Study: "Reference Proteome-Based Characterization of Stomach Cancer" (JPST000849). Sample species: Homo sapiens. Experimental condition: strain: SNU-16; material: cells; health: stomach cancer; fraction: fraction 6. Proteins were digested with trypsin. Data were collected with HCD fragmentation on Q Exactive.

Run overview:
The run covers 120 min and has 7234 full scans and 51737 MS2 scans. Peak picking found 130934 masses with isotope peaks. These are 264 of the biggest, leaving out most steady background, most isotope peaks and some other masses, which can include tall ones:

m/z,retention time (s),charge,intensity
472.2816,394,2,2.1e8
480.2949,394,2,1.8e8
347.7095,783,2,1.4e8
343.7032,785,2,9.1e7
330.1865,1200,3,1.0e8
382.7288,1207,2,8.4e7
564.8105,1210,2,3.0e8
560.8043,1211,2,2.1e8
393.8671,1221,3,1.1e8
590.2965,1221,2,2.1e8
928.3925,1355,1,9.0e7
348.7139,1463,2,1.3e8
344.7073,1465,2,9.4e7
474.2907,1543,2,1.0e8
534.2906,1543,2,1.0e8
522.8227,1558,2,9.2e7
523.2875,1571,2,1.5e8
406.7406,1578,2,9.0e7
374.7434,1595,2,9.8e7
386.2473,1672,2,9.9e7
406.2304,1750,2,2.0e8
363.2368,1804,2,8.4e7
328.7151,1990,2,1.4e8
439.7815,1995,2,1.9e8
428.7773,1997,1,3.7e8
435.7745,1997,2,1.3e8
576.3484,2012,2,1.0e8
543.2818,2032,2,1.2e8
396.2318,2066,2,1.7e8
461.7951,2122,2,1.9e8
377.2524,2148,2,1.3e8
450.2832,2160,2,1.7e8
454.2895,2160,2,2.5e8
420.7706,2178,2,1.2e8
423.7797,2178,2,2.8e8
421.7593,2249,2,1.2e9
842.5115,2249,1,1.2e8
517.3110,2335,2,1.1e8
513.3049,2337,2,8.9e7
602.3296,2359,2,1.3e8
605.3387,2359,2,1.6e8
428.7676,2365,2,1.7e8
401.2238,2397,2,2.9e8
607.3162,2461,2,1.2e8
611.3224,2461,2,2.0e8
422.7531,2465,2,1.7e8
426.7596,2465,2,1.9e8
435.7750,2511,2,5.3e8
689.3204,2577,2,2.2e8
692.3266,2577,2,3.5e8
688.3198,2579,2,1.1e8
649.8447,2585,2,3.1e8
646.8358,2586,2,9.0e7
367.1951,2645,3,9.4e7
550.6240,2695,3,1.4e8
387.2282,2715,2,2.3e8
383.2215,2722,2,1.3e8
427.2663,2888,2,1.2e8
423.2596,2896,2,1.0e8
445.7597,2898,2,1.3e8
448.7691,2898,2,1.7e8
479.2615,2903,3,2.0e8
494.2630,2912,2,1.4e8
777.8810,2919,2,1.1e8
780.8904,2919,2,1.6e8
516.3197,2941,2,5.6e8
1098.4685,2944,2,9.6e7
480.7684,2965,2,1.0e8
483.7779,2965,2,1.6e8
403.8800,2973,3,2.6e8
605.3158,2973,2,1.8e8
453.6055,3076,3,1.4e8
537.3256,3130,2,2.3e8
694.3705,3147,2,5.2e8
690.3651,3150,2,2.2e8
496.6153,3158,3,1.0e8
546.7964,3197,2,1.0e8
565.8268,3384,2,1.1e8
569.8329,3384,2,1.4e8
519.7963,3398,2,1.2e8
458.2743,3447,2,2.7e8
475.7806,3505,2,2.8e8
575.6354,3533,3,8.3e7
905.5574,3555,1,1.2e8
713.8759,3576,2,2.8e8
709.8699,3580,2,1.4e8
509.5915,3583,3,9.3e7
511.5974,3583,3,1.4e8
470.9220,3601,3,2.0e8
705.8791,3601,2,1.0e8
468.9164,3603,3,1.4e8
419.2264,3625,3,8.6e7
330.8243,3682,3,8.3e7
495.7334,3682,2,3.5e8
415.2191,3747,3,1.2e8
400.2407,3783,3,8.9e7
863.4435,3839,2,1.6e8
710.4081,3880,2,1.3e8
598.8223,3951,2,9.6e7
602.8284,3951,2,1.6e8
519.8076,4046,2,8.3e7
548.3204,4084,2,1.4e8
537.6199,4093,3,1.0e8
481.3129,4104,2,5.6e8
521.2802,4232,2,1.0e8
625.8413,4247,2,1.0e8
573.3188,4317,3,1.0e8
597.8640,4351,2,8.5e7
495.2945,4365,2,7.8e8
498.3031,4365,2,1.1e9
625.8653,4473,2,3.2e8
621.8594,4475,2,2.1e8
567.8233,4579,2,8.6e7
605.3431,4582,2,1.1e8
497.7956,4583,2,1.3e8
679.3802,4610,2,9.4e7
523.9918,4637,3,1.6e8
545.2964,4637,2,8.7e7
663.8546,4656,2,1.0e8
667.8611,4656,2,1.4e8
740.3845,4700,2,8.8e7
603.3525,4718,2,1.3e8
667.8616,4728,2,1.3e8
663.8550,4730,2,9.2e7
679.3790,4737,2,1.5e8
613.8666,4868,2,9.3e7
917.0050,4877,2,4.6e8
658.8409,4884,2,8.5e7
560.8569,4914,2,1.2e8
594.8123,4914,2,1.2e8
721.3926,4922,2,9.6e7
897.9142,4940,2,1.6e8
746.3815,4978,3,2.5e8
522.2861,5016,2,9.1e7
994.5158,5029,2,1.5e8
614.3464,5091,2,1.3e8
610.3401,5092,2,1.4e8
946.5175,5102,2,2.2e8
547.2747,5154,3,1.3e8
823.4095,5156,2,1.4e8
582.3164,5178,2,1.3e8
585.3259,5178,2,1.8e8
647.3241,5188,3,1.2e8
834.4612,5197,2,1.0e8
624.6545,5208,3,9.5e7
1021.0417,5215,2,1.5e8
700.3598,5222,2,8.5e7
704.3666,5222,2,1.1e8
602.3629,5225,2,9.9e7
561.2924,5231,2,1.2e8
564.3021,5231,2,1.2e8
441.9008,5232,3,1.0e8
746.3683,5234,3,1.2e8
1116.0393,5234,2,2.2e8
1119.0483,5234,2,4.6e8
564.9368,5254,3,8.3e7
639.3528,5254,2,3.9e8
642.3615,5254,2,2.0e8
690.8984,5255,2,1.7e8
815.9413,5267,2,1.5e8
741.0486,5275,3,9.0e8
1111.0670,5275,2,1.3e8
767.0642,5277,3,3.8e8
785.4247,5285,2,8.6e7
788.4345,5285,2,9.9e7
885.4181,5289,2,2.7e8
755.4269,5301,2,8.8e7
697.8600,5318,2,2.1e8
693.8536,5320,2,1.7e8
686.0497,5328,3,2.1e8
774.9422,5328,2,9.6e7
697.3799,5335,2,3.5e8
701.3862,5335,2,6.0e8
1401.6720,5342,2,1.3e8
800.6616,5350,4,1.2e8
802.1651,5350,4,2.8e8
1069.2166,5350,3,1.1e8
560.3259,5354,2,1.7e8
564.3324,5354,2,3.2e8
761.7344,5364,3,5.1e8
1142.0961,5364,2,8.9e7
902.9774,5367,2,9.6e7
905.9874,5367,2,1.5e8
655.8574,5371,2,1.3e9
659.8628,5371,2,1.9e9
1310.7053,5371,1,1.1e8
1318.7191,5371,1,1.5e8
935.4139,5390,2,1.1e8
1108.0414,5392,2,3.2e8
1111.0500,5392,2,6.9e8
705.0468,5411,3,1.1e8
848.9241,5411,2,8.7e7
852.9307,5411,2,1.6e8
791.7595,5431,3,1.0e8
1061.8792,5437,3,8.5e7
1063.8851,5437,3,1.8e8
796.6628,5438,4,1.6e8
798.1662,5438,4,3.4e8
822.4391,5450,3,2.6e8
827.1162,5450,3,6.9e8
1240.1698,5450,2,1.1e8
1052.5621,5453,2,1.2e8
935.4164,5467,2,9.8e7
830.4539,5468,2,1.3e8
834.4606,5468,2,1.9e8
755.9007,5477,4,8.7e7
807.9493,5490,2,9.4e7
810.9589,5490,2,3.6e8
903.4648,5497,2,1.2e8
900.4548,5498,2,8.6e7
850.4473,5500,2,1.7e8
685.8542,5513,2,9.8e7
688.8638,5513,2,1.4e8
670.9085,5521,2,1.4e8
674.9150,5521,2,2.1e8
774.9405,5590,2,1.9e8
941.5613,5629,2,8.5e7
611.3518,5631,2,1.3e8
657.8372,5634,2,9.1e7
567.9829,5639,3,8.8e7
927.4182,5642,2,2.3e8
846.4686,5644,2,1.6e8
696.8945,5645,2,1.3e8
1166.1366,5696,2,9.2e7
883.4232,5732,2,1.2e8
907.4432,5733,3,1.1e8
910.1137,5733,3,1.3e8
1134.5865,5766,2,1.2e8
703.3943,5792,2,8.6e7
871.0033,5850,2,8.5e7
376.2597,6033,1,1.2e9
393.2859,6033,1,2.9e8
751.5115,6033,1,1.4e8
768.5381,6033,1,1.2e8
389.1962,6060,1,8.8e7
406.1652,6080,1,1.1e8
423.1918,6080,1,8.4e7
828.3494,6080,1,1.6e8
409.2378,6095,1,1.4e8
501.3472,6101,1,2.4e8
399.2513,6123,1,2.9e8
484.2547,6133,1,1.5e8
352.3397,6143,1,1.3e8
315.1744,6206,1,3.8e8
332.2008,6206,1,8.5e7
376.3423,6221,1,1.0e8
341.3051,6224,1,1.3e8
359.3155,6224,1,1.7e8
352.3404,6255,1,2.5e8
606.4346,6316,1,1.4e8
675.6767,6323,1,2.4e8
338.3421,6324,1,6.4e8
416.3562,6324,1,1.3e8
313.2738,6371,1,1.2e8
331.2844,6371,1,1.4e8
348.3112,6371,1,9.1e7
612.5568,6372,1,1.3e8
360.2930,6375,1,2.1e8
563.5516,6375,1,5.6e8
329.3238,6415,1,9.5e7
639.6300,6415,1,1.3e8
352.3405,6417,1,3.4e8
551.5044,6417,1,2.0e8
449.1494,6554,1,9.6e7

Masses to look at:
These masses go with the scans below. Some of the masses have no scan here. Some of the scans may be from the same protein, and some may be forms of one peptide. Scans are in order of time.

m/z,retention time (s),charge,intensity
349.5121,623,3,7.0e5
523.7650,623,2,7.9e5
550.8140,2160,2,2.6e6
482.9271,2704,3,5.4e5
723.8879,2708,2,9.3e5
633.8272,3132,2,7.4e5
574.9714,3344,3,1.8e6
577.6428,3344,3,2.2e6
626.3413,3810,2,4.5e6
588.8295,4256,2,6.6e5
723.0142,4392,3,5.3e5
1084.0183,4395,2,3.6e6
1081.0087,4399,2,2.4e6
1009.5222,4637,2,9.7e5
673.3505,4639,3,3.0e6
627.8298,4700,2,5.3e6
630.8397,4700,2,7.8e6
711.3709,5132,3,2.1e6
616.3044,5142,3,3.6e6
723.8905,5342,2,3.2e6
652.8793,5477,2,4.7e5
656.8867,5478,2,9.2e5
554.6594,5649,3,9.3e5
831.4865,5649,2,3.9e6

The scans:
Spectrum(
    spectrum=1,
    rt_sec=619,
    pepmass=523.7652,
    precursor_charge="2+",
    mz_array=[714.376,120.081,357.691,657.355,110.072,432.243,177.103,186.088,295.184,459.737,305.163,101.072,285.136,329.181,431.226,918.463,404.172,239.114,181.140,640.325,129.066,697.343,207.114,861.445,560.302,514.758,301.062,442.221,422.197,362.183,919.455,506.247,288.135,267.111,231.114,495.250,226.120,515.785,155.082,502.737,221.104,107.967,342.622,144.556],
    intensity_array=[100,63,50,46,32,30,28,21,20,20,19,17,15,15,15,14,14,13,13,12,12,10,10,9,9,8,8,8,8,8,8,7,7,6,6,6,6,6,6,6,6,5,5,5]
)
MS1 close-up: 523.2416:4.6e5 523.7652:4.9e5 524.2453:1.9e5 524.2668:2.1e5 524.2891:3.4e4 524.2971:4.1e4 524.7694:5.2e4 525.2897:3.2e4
Fragment annotation:
* 181.140 = y1 +R(+6.02)
* 295.184 = y2 +N
* 432.243 = y3 +H
* 560.302 = y4 +Q
* 657.355 = y5 +P
* 329.181 = y5^2+
* 714.376 = y6 +G
* 357.691 = y6^2+
* 861.445 = y7 +F
* 431.226 = y7^2+
* 918.463 = y8 +G
* 459.737 = y8^2+
* 495.250 = y9^2+ +A
* 129.066 = b2 +GA
* 186.088 = b3 +G
* 640.325 = y5-NH3
* 697.343 = y6-NH3
* 101.072 = a2
* 514.758 = prec-H2O^2+
* 155.082 = GP internal
* 226.120 = PQ internal
* 110.072 = H immonium
* 120.081 = F immonium
Peptide matches:
1) GAGFGPQHNR(+6.02) | 99%
Source protein: OCIA domain-containing protein 2 (OCIAD2, Q56VL3)

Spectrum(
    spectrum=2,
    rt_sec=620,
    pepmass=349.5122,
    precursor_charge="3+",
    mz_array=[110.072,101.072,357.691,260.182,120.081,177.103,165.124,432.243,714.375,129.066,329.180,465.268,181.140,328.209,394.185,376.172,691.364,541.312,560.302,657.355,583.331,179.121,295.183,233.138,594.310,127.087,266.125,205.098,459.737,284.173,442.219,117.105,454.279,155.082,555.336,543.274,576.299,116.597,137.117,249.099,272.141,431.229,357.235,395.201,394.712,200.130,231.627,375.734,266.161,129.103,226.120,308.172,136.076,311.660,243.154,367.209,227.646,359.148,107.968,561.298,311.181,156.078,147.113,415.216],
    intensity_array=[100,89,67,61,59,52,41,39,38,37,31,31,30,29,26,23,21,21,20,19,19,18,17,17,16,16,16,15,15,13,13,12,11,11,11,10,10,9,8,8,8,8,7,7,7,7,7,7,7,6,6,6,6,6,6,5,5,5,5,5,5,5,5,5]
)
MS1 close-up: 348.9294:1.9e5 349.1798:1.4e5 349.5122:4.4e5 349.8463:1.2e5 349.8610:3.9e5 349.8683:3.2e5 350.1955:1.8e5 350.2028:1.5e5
The same neutral mass as scan 1, at another charge and at about the same time. Recurring here: scan 1's y3, y4, y5, y5^2+, y6, y6^2+, y7^2+ and y8^2+.
Fragment annotation:
* 181.140 = y1 +R(+6.02)
* 295.183 = y2 +N
* 432.243 = y3 +H
* 560.302 = y4 +Q
* 657.355 = y5 +P
* 329.180 = y5^2+
* 714.375 = y6 +G
* 357.691 = y6^2+
* 431.229 = y7^2+ +F
* 459.737 = y8^2+ +G
* 129.066 = b2 +GA
* 415.216 = y3-NH3
* 543.274 = y4-NH3
* 272.141 = y4-NH3^2+
* 101.072 = a2
* 127.087 = GP-CO internal
* 155.082 = GP internal
* 177.103 = GF-CO internal
* 205.098 = GF internal
* 226.120 = PQ internal
* 266.125 = QH internal
* 110.072 = H immonium
* 120.081 = F immonium
Peptide matches:
1) GAGFGPQHNR(+6.02) | 99%
Source protein: OCIA domain-containing protein 2 (OCIAD2, Q56VL3)

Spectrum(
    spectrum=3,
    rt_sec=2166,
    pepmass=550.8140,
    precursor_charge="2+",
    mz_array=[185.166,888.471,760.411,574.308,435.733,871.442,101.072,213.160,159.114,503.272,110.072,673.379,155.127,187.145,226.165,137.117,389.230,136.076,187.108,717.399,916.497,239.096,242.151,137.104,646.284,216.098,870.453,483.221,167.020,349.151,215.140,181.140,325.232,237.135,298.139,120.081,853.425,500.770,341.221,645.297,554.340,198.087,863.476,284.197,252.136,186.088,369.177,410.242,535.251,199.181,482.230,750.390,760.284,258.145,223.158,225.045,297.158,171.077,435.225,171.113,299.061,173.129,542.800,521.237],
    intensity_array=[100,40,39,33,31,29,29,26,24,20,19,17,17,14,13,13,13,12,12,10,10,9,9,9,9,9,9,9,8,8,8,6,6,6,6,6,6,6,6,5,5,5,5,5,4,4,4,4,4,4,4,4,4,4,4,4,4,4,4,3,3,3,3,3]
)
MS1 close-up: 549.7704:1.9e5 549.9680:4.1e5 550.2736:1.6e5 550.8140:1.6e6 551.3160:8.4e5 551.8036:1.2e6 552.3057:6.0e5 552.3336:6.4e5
Fragment annotation:
* 155.127 = y1 +K(+8.01)
* 226.165 = y2 +A
* 389.230 = y3 +Y
* 503.272 = y4 +N
* 574.308 = y5 +A
* 673.379 = y6 +V
* 760.411 = y7 +S
* 888.471 = y8 +Q
* 213.160 = b2 +VI
* 341.221 = b3 +Q
* 137.117 = y1-H2O
* 870.453 = y8-H2O
* 871.442 = y8-NH3
* 435.733 = y8-H2O^2+
* 410.242 = b4-H2O
* 185.166 = a2
* 159.114 = SV-CO internal
* 171.113 = VA internal
* 186.088 = AN internal
* 187.108 = SV internal
* 198.087 = QS-H2O internal
* 216.098 = QS internal
* 242.151 = IQ internal
* 258.145 = SVA internal
* 349.151 = ANY internal
* 101.072 = Q immonium
* 136.076 = Y immonium
Peptide matches:
1) VIQSVANYAK(+8.01) | 99%
Source protein: Cyclin-G-associated kinase (GAK, O14976)

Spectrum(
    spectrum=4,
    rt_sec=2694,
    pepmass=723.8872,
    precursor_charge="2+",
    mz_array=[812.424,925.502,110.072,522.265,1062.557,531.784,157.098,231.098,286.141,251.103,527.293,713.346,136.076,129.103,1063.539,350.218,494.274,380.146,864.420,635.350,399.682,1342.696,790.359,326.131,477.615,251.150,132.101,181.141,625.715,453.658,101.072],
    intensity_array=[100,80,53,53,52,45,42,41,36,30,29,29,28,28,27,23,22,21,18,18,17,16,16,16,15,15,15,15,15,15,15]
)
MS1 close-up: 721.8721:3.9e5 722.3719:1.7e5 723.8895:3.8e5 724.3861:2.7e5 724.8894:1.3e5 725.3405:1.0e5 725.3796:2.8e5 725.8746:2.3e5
Fragment annotation:
* 181.141 = y1 +R(+6.02)
* 527.293 = y5
* 713.346 = y7 +AD
* 812.424 = y8 +V
* 925.502 = y9 +I
* 1062.557 = y10 +H
* 531.784 = y10^2+
* 157.098 = b2 +GV
* 286.141 = b3 +E
* 522.265 = b5 +VH
* 635.350 = b6 +I
* 129.103 = a2
* 494.274 = a5
* 251.150 = HI internal
* 350.218 = VHI internal
* 110.072 = H immonium
Peptide matches:
1) GVEVHIVADATSSR(+6.02) | 99%
Source protein: Isochorismatase domain-containing protein 1 (ISOC1, Q96CN7)

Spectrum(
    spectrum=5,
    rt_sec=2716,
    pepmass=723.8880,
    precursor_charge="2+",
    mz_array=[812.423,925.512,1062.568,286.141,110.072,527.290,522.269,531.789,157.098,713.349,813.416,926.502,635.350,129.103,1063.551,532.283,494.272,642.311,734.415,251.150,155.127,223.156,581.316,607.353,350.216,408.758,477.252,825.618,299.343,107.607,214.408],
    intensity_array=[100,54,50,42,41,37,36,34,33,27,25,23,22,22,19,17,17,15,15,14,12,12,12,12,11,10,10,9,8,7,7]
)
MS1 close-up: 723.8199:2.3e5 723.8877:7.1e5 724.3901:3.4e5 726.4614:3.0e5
Same precursor as scan 4 and at about the same time. The peaks in common include that scan's b5, b6, y5, y7, y8, y9, y10 and y10^2+.
Fragment annotation:
* 527.290 = y5
* 642.311 = y6 +D
* 713.349 = y7 +A
* 812.423 = y8 +V
* 925.512 = y9 +I
* 1062.568 = y10 +H
* 531.789 = y10^2+
* 581.316 = y11^2+ +V
* 157.098 = b2 +GV
* 286.141 = b3 +E
* 522.269 = b5 +VH
* 635.350 = b6 +I
* 734.415 = b7 +V
* 129.103 = a2
* 494.272 = a5
* 223.156 = HI-CO internal
* 251.150 = HI internal
* 110.072 = H immonium
Peptide matches:
1) GVEVHIVADATSSR(+6.02) | 99%
Source protein: Isochorismatase domain-containing protein 1 (ISOC1, Q96CN7)

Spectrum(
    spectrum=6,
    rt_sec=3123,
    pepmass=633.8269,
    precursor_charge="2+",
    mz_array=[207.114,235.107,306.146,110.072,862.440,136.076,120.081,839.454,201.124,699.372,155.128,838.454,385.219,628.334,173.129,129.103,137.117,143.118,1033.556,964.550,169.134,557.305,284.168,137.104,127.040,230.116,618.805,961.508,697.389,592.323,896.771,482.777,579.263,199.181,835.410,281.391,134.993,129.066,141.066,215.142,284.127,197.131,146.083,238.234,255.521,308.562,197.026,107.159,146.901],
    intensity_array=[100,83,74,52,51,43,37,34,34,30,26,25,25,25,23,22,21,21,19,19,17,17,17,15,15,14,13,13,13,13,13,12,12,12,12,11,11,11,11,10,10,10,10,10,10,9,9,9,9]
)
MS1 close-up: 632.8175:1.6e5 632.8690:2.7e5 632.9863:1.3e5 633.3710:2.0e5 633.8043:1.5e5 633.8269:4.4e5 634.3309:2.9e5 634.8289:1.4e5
Fragment annotation:
* 155.128 = y1 +K(+8.01)
* 284.168 = y2 +E
* 385.219 = y3 +T
* 557.305 = y5 +TA
* 628.334 = y6 +A
* 699.372 = y7 +A
* 862.440 = y8 +Y
* 961.508 = y9 +V
* 235.107 = b2 +SF
* 306.146 = b3 +A
* 137.117 = y1-H2O
* 207.114 = a2
* 120.081 = F immonium
* 136.076 = Y immonium
Peptide matches:
1) SFAVYAATATEK(+8.01) | 99%
Source protein: Pleckstrin homology domain-containing family F member 2 (PLEKHF2, Q9H8W4)

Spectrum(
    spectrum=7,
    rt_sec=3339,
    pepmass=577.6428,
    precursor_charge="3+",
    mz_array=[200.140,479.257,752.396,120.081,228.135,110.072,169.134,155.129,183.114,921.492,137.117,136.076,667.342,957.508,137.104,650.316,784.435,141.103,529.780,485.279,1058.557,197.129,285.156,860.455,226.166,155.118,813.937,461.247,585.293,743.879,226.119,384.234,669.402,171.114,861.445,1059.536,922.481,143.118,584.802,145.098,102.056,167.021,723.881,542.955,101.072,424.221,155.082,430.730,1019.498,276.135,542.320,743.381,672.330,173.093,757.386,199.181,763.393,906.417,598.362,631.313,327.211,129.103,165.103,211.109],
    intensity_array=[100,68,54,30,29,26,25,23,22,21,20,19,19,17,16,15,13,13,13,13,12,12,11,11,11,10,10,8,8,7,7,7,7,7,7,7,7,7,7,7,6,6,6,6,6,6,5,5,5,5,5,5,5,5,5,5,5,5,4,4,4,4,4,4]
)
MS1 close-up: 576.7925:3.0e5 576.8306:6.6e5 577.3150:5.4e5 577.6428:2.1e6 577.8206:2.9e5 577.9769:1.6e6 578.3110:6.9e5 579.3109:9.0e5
Fragment annotation:
* 155.129 = y1 +K(+8.01)
* 226.166 = y2 +A
* 327.211 = y3 +T
* 384.234 = y4 +G
* 485.279 = y5 +T
* 598.362 = y6 +I
* 669.402 = y7 +A
* 784.435 = y8 +D
* 921.492 = y9 +H
* 461.247 = y9^2+
* 1058.557 = y10 +H
* 529.780 = y10^2+
* 667.342 = y12^2+ +FQ
* 723.881 = y13^2+ +L
* 752.396 = y14^2+ +G
* 228.135 = b2 +NL
* 285.156 = b3 +G
* 137.117 = y1-H2O
* 584.802 = y11-H2O^2+
* 585.293 = y11-NH3^2+
* 743.381 = y14-H2O^2+
* 743.879 = y14-NH3^2+
* 211.109 = b2-NH3
* 200.140 = a2
* 143.118 = LG-CO internal
* 145.098 = TA-CO internal
* 155.082 = TA-H2O internal
* 171.114 = LG internal
* 173.093 = TA internal
* 276.135 = FQ internal
* 101.072 = Q immonium
* 110.072 = H immonium
* 120.081 = F immonium
Peptide matches:
1) NLGLFQHHDAITGTAK(+8.01) | 99%
Source protein: Alpha-mannosidase 2 (MAN2A1, Q16706)

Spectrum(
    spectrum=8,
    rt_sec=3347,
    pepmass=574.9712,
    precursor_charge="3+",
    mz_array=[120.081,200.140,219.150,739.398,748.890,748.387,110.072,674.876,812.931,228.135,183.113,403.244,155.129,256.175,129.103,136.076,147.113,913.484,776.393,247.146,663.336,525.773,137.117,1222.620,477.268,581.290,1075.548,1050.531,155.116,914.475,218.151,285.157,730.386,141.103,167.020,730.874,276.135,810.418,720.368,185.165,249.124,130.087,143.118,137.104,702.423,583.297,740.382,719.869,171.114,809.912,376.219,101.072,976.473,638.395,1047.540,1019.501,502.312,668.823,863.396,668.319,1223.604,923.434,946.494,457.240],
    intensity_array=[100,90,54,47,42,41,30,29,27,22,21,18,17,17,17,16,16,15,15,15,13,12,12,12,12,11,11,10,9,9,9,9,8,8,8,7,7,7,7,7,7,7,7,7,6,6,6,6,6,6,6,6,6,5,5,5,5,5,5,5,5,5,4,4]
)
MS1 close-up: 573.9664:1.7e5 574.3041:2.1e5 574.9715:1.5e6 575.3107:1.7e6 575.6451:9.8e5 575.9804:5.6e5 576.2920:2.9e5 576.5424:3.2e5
Relative to scan 7, the neutral mass is about 8.01 Da lighter. Shared peaks include that scan's b2 and b3. Shifted by that mass: scan 7's y1 to 147.113, y2 to 218.151, y4 to 376.219, y5 to 477.268, y9 to 913.484.
Fragment annotation:
* 147.113 = y1 +K
* 218.151 = y2 +A
* 376.219 = y4 +GT
* 477.268 = y5 +T
* 913.484 = y9
* 457.240 = y9^2+
* 1050.531 = y10 +H
* 525.773 = y10^2+
* 663.336 = y12^2+ +FQ
* 719.869 = y13^2+ +L
* 748.387 = y14^2+ +G
* 228.135 = b2 +NL
* 285.157 = b3 +G
* 810.418 = b7
* 129.103 = y1-H2O
* 130.087 = y1-NH3
* 581.290 = y11-NH3^2+
* 200.140 = a2
* 143.118 = LG-CO internal
* 171.114 = LG internal
* 276.135 = FQ internal
* 101.072 = Q immonium
* 110.072 = H immonium
* 120.081 = F immonium
* 720.368 = y13^2+ isotope
* 748.890 = y14^2+ isotope
Peptide matches:
1) NLGLFQHHDAITGTAK | 99%
Source protein: Alpha-mannosidase 2 (MAN2A1, Q16706)

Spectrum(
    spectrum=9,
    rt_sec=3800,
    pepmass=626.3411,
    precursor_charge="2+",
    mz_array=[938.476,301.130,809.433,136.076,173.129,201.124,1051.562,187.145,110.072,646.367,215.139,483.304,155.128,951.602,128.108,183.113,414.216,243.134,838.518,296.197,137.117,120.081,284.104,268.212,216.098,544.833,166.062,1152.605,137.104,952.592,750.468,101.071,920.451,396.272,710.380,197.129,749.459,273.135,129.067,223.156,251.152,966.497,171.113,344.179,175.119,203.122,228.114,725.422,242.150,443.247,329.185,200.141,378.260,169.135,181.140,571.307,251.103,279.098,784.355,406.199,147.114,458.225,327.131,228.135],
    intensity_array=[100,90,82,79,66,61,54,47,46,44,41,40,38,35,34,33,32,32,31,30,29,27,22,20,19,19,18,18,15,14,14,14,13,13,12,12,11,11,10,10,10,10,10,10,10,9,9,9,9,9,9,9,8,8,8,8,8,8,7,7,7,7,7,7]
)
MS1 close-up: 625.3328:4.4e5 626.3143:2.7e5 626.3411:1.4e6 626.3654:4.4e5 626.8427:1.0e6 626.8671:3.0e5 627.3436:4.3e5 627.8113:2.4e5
Fragment annotation:
* 155.128 = y1 +K(+8.01)
* 268.212 = y2 +L
* 396.272 = y3 +Q
* 483.304 = y4 +S
* 646.367 = y5 +Y
* 809.433 = y6 +Y
* 938.476 = y7 +E
* 1051.562 = y8 +I
* 1152.605 = y9 +T
* 201.124 = b2 +VT
* 443.247 = b4 +IE
* 137.117 = y1-H2O
* 378.260 = y3-H2O
* 183.113 = b2-H2O
* 296.197 = b3-H2O
* 173.129 = a2
* 187.145 = TI-CO internal
* 197.129 = TI-H2O internal
* 215.139 = TI internal
* 216.098 = SQ internal
* 242.150 = QL internal
* 243.134 = IE internal
* 251.103 = YS internal
* 329.185 = SQL internal
* 406.199 = IEY internal
* 101.071 = Q immonium
* 136.076 = Y immonium
Peptide matches:
1) VTIEYYSQLK(+8.01) | 99%
Source protein: 4-trimethylaminobutyraldehyde dehydrogenase (ALDH9A1, P49189)

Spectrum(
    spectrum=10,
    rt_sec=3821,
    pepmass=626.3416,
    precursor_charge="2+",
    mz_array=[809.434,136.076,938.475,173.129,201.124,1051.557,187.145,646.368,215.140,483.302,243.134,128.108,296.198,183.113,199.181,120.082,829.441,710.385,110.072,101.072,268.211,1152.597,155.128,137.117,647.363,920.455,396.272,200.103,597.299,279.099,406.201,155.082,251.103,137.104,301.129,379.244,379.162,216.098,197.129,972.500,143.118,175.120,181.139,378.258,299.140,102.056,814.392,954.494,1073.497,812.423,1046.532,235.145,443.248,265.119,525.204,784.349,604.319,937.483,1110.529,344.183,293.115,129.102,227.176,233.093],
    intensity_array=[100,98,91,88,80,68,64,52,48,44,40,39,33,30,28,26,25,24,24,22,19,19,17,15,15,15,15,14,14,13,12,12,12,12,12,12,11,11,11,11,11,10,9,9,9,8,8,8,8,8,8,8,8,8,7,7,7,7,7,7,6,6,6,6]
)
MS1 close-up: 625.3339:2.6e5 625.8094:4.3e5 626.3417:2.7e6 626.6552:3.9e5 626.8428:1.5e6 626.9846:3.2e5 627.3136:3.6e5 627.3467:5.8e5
Same precursor as scan 9 and at about the same time. The peaks in common include that scan's y2, y3, y4, y5, y6, y7, y8 and y9.
Fragment annotation:
* 155.128 = y1 +K(+8.01)
* 268.211 = y2 +L
* 396.272 = y3 +Q
* 483.302 = y4 +S
* 646.368 = y5 +Y
* 809.434 = y6 +Y
* 938.475 = y7 +E
* 1051.557 = y8 +I
* 1152.597 = y9 +T
* 201.124 = b2 +VT
* 443.248 = b4 +IE
* 137.117 = y1-H2O
* 378.258 = y3-H2O
* 379.244 = y3-NH3
* 920.455 = y7-H2O
* 183.113 = b2-H2O
* 296.198 = b3-H2O
* 173.129 = a2
* 187.145 = TI-CO internal
* 197.129 = TI-H2O internal
* 215.140 = TI internal
* 216.098 = SQ internal
* 233.093 = YS-H2O internal
* 243.134 = IE internal
* 251.103 = YS internal
* 265.119 = EY-CO internal
* 293.115 = EY internal
* 344.183 = TIE internal
* 379.162 = YSQ internal
* 406.201 = IEY internal
* 101.072 = Q immonium
* 102.056 = E immonium
* 136.076 = Y immonium
Peptide matches:
1) VTIEYYSQLK(+8.01) | 99%
Source protein: 4-trimethylaminobutyraldehyde dehydrogenase (ALDH9A1, P49189)

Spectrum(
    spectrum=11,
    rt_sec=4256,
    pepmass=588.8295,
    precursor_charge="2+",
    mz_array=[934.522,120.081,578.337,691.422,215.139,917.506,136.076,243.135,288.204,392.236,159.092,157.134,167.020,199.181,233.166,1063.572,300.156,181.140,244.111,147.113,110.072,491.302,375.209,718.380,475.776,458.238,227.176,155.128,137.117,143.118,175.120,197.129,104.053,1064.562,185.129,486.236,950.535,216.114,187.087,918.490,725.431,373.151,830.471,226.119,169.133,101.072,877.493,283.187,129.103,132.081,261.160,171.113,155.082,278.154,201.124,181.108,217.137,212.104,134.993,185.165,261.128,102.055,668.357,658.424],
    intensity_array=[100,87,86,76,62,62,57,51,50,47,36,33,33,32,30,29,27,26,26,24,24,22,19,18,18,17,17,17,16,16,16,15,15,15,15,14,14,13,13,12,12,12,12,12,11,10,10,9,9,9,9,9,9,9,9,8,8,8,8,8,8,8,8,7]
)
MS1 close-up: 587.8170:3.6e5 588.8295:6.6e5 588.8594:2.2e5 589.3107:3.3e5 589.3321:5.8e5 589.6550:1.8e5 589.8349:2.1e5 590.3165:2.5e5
Fragment annotation:
* 181.140 = y1 +R(+6.02)
* 392.236 = y3 +PN
* 491.302 = y4 +V
* 578.337 = y5 +S
* 691.422 = y6 +L
* 877.493 = y7 +W
* 934.522 = y8 +G
* 1063.572 = y9 +E
* 243.135 = b2 +IE
* 300.156 = b3 +G
* 486.236 = b4 +W
* 278.154 = y2-NH3
* 375.209 = y3-NH3
* 215.139 = a2
* 458.238 = a4
* 169.133 = VP-CO internal
* 197.129 = VP internal
* 201.124 = LS internal
* 212.104 = PN internal
* 216.114 = GW-CO internal
* 244.111 = GW internal
* 373.151 = EGW internal
* 102.055 = E immonium
* 159.092 = W immonium
Peptide matches:
1) IEGWLSVPNR(+6.02) | 99%
Source protein: Rho-associated protein kinase 1 (ROCK1, Q13464)

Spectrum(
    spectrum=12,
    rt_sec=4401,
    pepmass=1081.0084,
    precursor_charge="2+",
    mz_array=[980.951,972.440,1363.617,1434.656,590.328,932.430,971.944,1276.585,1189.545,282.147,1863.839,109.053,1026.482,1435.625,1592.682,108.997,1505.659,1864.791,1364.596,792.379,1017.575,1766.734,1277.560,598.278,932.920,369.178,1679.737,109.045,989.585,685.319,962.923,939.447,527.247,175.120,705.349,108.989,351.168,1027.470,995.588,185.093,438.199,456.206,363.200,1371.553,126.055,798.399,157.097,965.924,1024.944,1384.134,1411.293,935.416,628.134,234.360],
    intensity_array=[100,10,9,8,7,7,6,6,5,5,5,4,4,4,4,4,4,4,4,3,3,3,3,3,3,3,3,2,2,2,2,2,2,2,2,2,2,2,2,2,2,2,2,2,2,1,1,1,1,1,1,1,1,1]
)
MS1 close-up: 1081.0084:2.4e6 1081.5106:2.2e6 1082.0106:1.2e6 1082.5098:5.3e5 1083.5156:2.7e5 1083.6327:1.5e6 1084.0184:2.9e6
Fragment annotation:
* 175.120 = y1 +R
* 363.200 = y3 +ST
* 590.328 = y5 +LN
* 705.349 = y6 +D
* 792.379 = y7 +S
* 939.447 = y8 +F
* 1026.482 = y9 +S
* 1189.545 = y10 +Y
* 1276.585 = y11 +S
* 1363.617 = y12 +S
* 1434.656 = y13 +A
* 1679.737 = y16 +SSA
* 1863.839 = y18 +PS
* 932.430 = y18^2+
* 980.951 = y19^2+ +P
* 798.399 = b9
* 971.944 = y19-H2O^2+
* 972.440 = y19-NH3^2+
* 157.097 = SP-CO internal
* 185.093 = SP internal
* 282.147 = SPP internal
* 369.178 = SPPS internal
* 456.206 = PPSSS internal
* 527.247 = PPSSSA internal
Peptide matches:
1) LSPPSSSAASSYSFSDLNSTR | 99%
Source protein: Emerin (EMD, P50402)

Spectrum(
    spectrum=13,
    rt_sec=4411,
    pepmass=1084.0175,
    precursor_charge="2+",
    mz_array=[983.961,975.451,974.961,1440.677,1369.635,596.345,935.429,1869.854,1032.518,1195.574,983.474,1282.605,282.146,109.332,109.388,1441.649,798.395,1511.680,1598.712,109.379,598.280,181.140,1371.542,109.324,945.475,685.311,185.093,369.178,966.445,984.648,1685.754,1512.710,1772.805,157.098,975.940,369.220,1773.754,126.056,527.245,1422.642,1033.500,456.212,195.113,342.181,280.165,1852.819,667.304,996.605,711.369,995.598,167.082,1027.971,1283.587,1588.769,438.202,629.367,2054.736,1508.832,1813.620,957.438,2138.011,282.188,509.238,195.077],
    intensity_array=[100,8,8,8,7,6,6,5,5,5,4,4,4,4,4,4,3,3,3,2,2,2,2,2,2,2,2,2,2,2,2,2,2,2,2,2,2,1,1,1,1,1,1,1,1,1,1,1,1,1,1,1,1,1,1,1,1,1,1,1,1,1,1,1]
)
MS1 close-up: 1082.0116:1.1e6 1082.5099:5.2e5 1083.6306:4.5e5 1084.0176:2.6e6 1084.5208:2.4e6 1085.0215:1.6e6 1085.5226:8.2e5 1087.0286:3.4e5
Against scan 12, this peptide measures about 6.02 Da heavier. The peaks in common include that scan's b9. Moved by the same mass: that scan's y1 to 181.140, y3 to 369.220, y5 to 596.345, y6 to 711.369, y8 to 945.475.
Fragment annotation:
* 181.140 = y1 +R(+6.02)
* 282.188 = y2 +T
* 369.220 = y3 +S
* 596.345 = y5 +LN
* 711.369 = y6 +D
* 945.475 = y8 +FS
* 1032.518 = y9 +S
* 1195.574 = y10 +Y
* 598.280 = y10^2+
* 1282.605 = y11 +S
* 685.311 = y12^2+ +S
* 1440.677 = y13 +A
* 1511.680 = y14 +A
* 1598.712 = y15 +S
* 1685.754 = y16 +S
* 1772.805 = y17 +S
* 1869.854 = y18 +P
* 935.429 = y18^2+
* 983.961 = y19^2+ +P
* 798.395 = b9
* 1369.635 = b14
* 1422.642 = y13-H2O
* 1852.819 = y18-NH3
* 974.961 = y19-H2O^2+
* 975.451 = y19-NH3^2+
* 280.165 = b3-H2O
* 157.098 = SP-CO internal
* 167.082 = SP-H2O internal
* 185.093 = SP internal
* 195.113 = PP internal
* 282.146 = SPP internal
* 369.178 = SPPS internal
* 456.212 = PPSSS internal
* 527.245 = PPSSSA internal
Peptide matches:
1) LSPPSSSAASSYSFSDLNSTR(+6.02) | 99%
Source protein: Emerin (EMD, P50402)

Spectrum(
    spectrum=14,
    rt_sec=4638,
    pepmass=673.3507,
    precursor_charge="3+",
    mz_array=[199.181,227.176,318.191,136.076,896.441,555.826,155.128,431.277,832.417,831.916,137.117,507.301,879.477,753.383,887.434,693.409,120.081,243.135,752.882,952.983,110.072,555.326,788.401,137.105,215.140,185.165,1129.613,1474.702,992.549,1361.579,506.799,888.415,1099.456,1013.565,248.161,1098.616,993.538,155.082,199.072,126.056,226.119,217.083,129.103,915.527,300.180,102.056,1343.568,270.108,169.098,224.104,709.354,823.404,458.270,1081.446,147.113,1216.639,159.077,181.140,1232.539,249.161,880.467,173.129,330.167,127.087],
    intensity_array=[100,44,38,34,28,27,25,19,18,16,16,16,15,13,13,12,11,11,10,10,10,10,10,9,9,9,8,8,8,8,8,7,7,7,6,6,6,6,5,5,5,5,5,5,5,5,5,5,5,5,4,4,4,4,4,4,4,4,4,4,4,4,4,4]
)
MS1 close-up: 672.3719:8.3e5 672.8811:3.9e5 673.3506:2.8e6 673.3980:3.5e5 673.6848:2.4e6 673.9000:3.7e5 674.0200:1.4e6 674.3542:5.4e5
Fragment annotation:
* 155.128 = y1 +K(+8.01)
* 318.191 = y2 +Y
* 431.277 = y3 +L
* 693.409 = y5 +YV
* 879.477 = y7 +AD
* 992.549 = y8 +L
* 1129.613 = y9 +H
* 1216.639 = y10 +S
* 709.354 = y12^2+ +SN
* 752.882 = y13^2+ +S
* 788.401 = y14^2+ +A
* 831.916 = y15^2+ +S
* 896.441 = y16^2+ +E
* 952.983 = y17^2+ +L
* 227.176 = b2 +IL
* 137.117 = y1-H2O
* 300.180 = y2-H2O
* 823.404 = y15-NH3^2+
* 887.434 = y16-H2O^2+
* 199.181 = a2
* 159.077 = SA internal
* 199.072 = ES-H2O internal
* 215.140 = LE-CO internal
* 217.083 = ES internal
* 243.135 = LE internal
* 330.167 = LES internal
* 102.056 = E immonium
* 110.072 = H immonium
* 136.076 = Y immonium
* 753.383 = y13^2+ isotope
* 832.417 = y15^2+ isotope
Peptide matches:
1) ILESASSNSHLADYVLYK(+8.01) | 99%
Source protein: Alpha-mannosidase 2 (MAN2A1, Q16706)

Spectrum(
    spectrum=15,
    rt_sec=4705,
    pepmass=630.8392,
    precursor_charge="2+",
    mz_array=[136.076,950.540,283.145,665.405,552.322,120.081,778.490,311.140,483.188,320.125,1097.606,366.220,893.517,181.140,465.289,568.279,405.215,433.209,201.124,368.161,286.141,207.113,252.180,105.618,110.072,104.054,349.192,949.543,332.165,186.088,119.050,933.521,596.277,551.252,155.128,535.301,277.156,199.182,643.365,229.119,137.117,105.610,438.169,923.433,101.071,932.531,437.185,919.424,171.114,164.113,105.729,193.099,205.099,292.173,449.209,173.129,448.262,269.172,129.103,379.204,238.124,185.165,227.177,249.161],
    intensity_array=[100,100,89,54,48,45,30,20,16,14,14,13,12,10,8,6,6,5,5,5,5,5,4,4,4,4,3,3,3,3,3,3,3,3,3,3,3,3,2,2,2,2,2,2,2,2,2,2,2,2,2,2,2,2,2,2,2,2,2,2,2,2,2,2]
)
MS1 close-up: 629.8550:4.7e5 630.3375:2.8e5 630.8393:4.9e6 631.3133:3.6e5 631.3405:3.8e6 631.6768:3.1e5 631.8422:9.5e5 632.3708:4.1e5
Fragment annotation:
* 181.140 = y1 +R(+6.02)
* 366.220 = y3 +GQ
* 465.289 = y4 +V
* 552.322 = y5 +S
* 665.405 = y6 +I
* 778.490 = y7 +I
* 893.517 = y8 +D
* 950.540 = y9 +G
* 1097.606 = y10 +F
* 311.140 = b2 +YF
* 368.161 = b3 +G
* 483.188 = b4 +D
* 596.277 = b5 +I
* 164.113 = y1-NH3
* 292.173 = y2-NH3
* 349.192 = y3-NH3
* 448.262 = y4-NH3
* 932.531 = y9-H2O
* 933.521 = y9-NH3
* 283.145 = a2
* 568.279 = a5
* 173.129 = IS-CO internal
* 186.088 = GQ internal
* 199.182 = II-CO internal
* 201.124 = IS internal
* 205.099 = FG internal
* 227.177 = II internal
* 229.119 = DI internal
* 286.141 = GDI internal
* 320.125 = FGD internal
* 433.209 = FGDI internal
* 101.071 = Q immonium
* 120.081 = F immonium
* 136.076 = Y immonium
Peptide matches:
1) YFGDIISVGQR(+6.02) | 99%
Source protein: Isochorismatase domain-containing protein 1 (ISOC1, Q96CN7)

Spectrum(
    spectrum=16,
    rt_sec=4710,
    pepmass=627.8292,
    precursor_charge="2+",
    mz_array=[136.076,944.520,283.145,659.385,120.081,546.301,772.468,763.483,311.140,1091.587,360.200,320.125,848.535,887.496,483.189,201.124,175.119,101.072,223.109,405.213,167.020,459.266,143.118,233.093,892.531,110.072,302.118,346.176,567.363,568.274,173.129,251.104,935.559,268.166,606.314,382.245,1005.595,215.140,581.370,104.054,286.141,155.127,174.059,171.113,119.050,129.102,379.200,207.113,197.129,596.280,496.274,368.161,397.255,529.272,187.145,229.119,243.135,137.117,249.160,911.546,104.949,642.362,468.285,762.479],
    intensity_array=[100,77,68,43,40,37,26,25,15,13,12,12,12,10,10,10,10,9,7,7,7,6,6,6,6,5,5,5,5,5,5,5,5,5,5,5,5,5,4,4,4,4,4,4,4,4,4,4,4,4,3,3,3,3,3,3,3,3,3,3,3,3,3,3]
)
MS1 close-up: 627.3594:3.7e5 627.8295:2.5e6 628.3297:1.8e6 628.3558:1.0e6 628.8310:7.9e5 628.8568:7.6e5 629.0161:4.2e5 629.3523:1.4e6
Against scan 15, this peptide measures about 6.02 Da lighter. Shared peaks include that scan's b2, b3 and b4. Shifted by that mass: scan 15's y1 to 175.119, y3 to 360.200, y4 to 459.266, y5 to 546.301, y6 to 659.385.
Fragment annotation:
* 175.119 = y1 +R
* 360.200 = y3 +GQ
* 459.266 = y4 +V
* 546.301 = y5 +S
* 659.385 = y6 +I
* 772.468 = y7 +I
* 887.496 = y8 +D
* 944.520 = y9 +G
* 1091.587 = y10 +F
* 311.140 = b2 +YF
* 368.161 = b3 +G
* 483.189 = b4 +D
* 529.272 = y5-NH3
* 642.362 = y6-NH3
* 283.145 = a2
* 173.129 = IS-CO internal
* 201.124 = IS internal
* 229.119 = DI internal
* 286.141 = GDI internal
* 320.125 = FGD internal
* 101.072 = Q immonium
* 120.081 = F immonium
* 136.076 = Y immonium
Peptide matches:
1) YFGDIISVGQR | 99%
Source protein: Isochorismatase domain-containing protein 1 (ISOC1, Q96CN7)

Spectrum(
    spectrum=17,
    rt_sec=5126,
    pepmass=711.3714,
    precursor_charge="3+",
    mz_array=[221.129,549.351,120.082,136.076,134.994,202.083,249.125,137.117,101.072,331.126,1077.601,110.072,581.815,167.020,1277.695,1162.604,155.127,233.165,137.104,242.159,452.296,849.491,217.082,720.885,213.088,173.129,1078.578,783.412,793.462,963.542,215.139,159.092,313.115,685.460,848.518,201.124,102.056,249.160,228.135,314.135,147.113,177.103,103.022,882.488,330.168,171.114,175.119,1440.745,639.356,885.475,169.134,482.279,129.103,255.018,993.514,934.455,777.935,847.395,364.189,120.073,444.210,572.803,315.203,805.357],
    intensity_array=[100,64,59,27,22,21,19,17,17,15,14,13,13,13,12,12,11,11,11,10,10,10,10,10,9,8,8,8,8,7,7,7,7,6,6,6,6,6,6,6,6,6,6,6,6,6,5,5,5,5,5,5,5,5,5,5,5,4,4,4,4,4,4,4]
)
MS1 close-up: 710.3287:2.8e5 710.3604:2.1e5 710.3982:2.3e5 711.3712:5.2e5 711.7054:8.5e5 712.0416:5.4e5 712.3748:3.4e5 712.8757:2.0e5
Fragment annotation:
* 155.127 = y1 +K(+8.01)
* 242.159 = y2 +S
* 452.296 = y4 +PI
* 549.351 = y5 +P
* 685.460 = y6 +K(+8.01)
* 848.518 = y7 +Y
* 963.542 = y8 +D
* 482.279 = y8^2+
* 1077.601 = y9 +N
* 1277.695 = y11 +SL
* 639.356 = y11^2+
* 1440.745 = y12 +Y
* 720.885 = y12^2+
* 885.475 = y15^2+ +SEL
* 249.125 = b2 +TF
* 137.117 = y1-H2O
* 221.129 = a2
* 173.129 = SL-CO internal
* 201.124 = SL internal
* 202.083 = NS internal
* 217.082 = SE internal
* 228.135 = LN internal
* 313.115 = NSE-H2O internal
* 330.168 = SEL internal
* 331.126 = NSE internal
* 364.189 = LYS internal
* 444.210 = NSEL internal
* 102.056 = E immonium
* 120.082 = F immonium
* 136.076 = Y immonium
Peptide matches:
1) TFNSELYSLNDYK(+8.01)PPISK(+8.01) | 99%
Source protein: SR-related and CTD-associated factor 8 (SCAF8, Q9UPN6)

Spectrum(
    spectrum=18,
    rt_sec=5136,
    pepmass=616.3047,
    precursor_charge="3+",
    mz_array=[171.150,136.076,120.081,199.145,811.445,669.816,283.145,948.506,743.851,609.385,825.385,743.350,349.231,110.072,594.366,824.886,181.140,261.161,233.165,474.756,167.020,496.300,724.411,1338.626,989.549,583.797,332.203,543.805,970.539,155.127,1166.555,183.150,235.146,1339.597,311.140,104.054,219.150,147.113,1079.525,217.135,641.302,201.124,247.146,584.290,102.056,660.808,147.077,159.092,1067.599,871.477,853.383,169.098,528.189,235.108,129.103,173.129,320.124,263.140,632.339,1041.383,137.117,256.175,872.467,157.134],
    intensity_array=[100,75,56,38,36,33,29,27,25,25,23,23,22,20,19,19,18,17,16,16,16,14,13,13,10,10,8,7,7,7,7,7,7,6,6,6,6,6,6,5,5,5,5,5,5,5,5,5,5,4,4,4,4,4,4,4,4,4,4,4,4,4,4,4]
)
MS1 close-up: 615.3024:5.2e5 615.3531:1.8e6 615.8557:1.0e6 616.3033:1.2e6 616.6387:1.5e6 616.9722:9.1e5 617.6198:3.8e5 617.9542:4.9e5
Fragment annotation:
* 181.140 = y1 +R(+6.02)
* 349.231 = y3 +PA
* 496.300 = y4 +F
* 609.385 = y5 +I
* 724.411 = y6 +D
* 811.445 = y7 +S
* 948.506 = y8 +H
* 474.756 = y8^2+
* 583.797 = y10^2+ +SM
* 641.302 = y11^2+ +D
* 1338.626 = y12 +G
* 669.816 = y12^2+
* 743.350 = y13^2+ +F
* 824.886 = y14^2+ +Y
* 199.145 = b2 +VV
* 332.203 = y3-NH3
* 660.808 = y12-H2O^2+
* 171.150 = a2
* 169.098 = PA internal
* 233.165 = IF-CO internal
* 235.146 = VY-CO internal
* 261.161 = IF internal
* 263.140 = VY internal
* 283.145 = YF-CO internal
* 311.140 = YF internal
* 320.124 = FGD internal
* 104.054 = M immonium
* 110.072 = H immonium
* 120.081 = F immonium
* 136.076 = Y immonium
* 743.851 = y13^2+ isotope
* 825.385 = y14^2+ isotope
Peptide matches:
1) VVYFGDSMHSDIFPAR(+6.02) | 99%
Source protein: 5'-nucleotidase domain-containing protein 1 (NT5DC1, Q5TFE4)

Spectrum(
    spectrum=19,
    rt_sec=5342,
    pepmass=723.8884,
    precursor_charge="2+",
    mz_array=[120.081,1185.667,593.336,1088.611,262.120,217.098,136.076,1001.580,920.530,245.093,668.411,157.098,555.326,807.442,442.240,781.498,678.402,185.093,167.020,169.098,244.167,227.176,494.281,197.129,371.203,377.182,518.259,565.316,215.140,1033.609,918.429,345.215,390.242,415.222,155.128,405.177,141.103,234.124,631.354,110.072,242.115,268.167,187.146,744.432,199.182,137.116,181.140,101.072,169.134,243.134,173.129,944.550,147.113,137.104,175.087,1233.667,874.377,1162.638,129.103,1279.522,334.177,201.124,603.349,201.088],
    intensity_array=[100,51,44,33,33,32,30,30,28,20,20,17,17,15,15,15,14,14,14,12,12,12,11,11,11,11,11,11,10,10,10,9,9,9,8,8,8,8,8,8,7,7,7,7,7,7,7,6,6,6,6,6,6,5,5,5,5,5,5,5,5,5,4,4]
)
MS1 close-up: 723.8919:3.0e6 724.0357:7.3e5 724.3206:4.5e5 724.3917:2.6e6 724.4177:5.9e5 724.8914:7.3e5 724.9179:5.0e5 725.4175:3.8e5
Fragment annotation:
* 155.128 = y1 +K(+8.01)
* 371.203 = y3 +SE
* 442.240 = y4 +A
* 555.326 = y5 +L
* 668.411 = y6 +L
* 781.498 = y7 +L
* 944.550 = y8 +Y
* 1001.580 = y9 +G
* 1088.611 = y10 +S
* 1185.667 = y11 +P
* 593.336 = y11^2+
* 262.120 = b2 +FN
* 137.116 = y1-H2O
* 245.093 = b2-NH3
* 234.124 = a2
* 157.098 = PS-CO internal
* 185.093 = PS internal
* 199.182 = LL-CO internal
* 227.176 = LL internal
* 242.115 = PSG internal
* 334.177 = GYL internal
* 390.242 = YLL internal
* 405.177 = PSGY internal
* 518.259 = PSGYL internal
* 120.081 = F immonium
* 136.076 = Y immonium
Peptide matches:
1) FNPSGYLLLASEK(+8.01) | 90%
Source protein: FAD-dependent oxidoreductase domain-containing protein 1 (FOXRED1, Q96CU9)

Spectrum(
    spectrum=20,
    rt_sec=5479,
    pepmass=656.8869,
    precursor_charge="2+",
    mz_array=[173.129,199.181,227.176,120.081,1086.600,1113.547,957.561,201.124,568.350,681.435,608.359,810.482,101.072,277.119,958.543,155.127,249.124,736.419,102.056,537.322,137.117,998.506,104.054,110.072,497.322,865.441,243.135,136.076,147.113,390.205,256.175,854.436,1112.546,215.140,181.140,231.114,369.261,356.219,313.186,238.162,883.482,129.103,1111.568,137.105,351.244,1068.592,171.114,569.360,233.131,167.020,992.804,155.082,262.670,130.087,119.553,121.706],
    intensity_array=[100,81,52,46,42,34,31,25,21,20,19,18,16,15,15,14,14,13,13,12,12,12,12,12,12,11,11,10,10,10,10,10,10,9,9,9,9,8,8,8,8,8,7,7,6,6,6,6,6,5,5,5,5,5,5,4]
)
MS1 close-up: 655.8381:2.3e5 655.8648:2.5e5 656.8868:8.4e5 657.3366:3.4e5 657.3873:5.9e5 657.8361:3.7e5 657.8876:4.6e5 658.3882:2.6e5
Fragment annotation:
* 155.127 = y1 +K(+8.01)
* 256.175 = y2 +T
* 369.261 = y3 +L
* 497.322 = y4 +Q
* 568.350 = y5 +A
* 681.435 = y6 +L
* 810.482 = y7 +E
* 957.561 = y8 +F
* 1086.600 = y9 +E
* 227.176 = b2 +LL
* 356.219 = b3 +E
* 137.117 = y1-H2O
* 238.162 = y2-H2O
* 351.244 = y3-H2O
* 1068.592 = y9-H2O
* 199.181 = a2
* 215.140 = LT internal
* 243.135 = LE internal
* 249.124 = EF-CO internal
* 277.119 = EF internal
* 313.186 = LAQ internal
* 390.205 = LEF internal
* 101.072 = Q immonium
* 102.056 = E immonium
* 120.081 = F immonium
Peptide matches:
1) LLEFELAQLTK(+8.01) | 99%
Source protein: Rho-associated protein kinase 1 (ROCK1, Q13464)

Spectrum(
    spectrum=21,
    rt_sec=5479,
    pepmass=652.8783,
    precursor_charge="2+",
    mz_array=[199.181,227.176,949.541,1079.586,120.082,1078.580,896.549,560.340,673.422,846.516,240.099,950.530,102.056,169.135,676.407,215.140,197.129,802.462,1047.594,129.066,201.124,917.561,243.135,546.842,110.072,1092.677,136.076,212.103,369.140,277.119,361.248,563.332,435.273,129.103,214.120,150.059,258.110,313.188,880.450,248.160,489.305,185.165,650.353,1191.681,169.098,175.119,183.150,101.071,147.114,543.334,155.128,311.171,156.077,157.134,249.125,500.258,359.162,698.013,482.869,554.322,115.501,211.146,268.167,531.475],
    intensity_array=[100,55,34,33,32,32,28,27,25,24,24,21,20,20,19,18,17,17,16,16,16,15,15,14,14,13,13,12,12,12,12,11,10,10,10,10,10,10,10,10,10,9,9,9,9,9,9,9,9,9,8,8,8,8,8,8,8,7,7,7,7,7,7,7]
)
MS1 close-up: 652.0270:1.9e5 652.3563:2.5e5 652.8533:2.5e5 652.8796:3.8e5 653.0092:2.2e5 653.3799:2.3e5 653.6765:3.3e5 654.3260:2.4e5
Against scan 20, this peptide measures about 8.02 Da lighter. Recurring here: that scan's b2. Moved by the same mass: scan 20's y1 to 147.114, y2 to 248.160, y3 to 361.248, y4 to 489.305, y5 to 560.340.
Fragment annotation:
* 147.114 = y1 +K
* 248.160 = y2 +T
* 361.248 = y3 +L
* 489.305 = y4 +Q
* 560.340 = y5 +A
* 673.422 = y6 +L
* 802.462 = y7 +E
* 949.541 = y8 +F
* 1078.580 = y9 +E
* 1191.681 = y10 +L
* 227.176 = b2 +LL
* 129.103 = y1-H2O
* 199.181 = a2
* 313.188 = LAQ internal
* 101.071 = Q immonium
* 102.056 = E immonium
* 120.082 = F immonium
* 1079.586 = y9 isotope
Peptide matches:
1) LLEFELAQLTK | 99%
Source protein: Rho-associated protein kinase 1 (ROCK1, Q13464)

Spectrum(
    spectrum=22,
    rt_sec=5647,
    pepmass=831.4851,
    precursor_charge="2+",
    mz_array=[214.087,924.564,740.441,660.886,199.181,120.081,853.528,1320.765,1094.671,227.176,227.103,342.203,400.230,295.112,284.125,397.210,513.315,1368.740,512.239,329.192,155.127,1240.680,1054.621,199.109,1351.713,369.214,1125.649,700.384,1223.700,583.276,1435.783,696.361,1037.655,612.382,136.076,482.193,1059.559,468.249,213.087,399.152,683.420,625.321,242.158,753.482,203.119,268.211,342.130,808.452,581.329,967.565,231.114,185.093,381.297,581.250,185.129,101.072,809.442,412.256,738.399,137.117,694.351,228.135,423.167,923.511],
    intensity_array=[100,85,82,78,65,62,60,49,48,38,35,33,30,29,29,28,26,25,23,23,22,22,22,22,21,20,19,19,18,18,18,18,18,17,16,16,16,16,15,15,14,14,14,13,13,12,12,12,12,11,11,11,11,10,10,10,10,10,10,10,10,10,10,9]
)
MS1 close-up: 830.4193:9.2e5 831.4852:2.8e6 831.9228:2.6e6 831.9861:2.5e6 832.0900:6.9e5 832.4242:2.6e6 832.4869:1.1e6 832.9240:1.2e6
Fragment annotation:
* 155.127 = y1 +K(+8.01)
* 242.158 = y2 +S
* 329.192 = y3 +S
* 400.230 = y4 +A
* 513.315 = y5 +I
* 612.382 = y6 +V
* 683.420 = y7 +A
* 740.441 = y8 +G
* 853.528 = y9 +L
* 924.564 = y10 +A
* 1037.655 = y11 +L
* 1094.671 = y12 +G
* 1320.765 = y14 +PE
* 660.886 = y14^2+
* 1435.783 = y15 +D
* 227.176 = b2 +IL
* 342.203 = b3 +D
* 625.321 = b6 +PEG
* 738.399 = b7 +L
* 809.442 = b8 +A
* 137.117 = y1-H2O
* 199.181 = a2
* 185.093 = DP-CO internal
* 185.129 = LA internal
* 199.109 = PE-CO internal
* 213.087 = DP internal
* 227.103 = PE internal
* 228.135 = GAV internal
* 284.125 = PEG internal
* 342.130 = DPE internal
* 397.210 = PEGL internal
* 399.152 = DPEG internal
* 468.249 = PEGLA internal
* 581.329 = PEGLAL internal
Peptide matches:
1) ILDPEGLALGAVIASSK(+8.01) | 99%
Source protein: pre-rRNA 2'-O-ribose RNA methyltransferase FTSJ3 (FTSJ3, Q8IY81)

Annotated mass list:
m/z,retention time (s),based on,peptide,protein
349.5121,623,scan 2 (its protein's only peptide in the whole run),GAGFGPQHNR(+6.02),OCIAD2 (rests on one peptide)
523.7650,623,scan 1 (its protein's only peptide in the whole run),GAGFGPQHNR(+6.02),OCIAD2 (rests on one peptide)
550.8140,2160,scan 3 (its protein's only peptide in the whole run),VIQSVANYAK(+8.01),GAK (rests on one peptide)
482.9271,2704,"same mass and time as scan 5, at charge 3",GVEVHIVADATSSR(+6.02),ISOC1
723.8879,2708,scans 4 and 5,GVEVHIVADATSSR(+6.02),ISOC1
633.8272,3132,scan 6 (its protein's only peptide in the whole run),SFAVYAATATEK(+8.01),PLEKHF2 (rests on one peptide)
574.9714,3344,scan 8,NLGLFQHHDAITGTAK,MAN2A1
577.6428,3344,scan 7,NLGLFQHHDAITGTAK(+8.01),MAN2A1
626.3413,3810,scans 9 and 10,VTIEYYSQLK(+8.01),ALDH9A1
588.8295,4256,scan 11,IEGWLSVPNR(+6.02),ROCK1
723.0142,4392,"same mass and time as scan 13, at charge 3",LSPPSSSAASSYSFSDLNSTR(+6.02),EMD
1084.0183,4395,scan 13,LSPPSSSAASSYSFSDLNSTR(+6.02),EMD
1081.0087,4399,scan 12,LSPPSSSAASSYSFSDLNSTR,EMD
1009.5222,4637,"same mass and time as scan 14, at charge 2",ILESASSNSHLADYVLYK(+8.01),MAN2A1
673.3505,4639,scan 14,ILESASSNSHLADYVLYK(+8.01),MAN2A1
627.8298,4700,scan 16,YFGDIISVGQR,ISOC1
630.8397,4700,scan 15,YFGDIISVGQR(+6.02),ISOC1
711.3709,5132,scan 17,TFNSELYSLNDYK(+8.01)PPISK(+8.01),SCAF8
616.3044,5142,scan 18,VVYFGDSMHSDIFPAR(+6.02),NT5DC1
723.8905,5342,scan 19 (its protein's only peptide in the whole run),FNPSGYLLLASEK(+8.01),FOXRED1 (rests on one peptide)
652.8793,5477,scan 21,LLEFELAQLTK,ROCK1
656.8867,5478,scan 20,LLEFELAQLTK(+8.01),ROCK1
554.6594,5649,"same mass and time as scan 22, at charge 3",ILDPEGLALGAVIASSK(+8.01),FTSJ3
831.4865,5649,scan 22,ILDPEGLALGAVIASSK(+8.01),FTSJ3

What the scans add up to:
- Scans 4, 5, 15 and 16: 2 peptides of Isochorismatase domain-containing protein 1 (ISOC1, Q96CN7). These scans cover residues 132-142 and 227-240 of its 298 residues.
- Scans 7, 8 and 14: 2 peptides of Alpha-mannosidase 2 (MAN2A1, Q16706). These scans cover residues 562-577 and 720-737 of its 1144 residues.
- Scans 11, 20 and 21: 2 peptides of Rho-associated protein kinase 1 (ROCK1, Q13464). These scans cover residues 820-830 and 1121-1130 of its 1354 residues.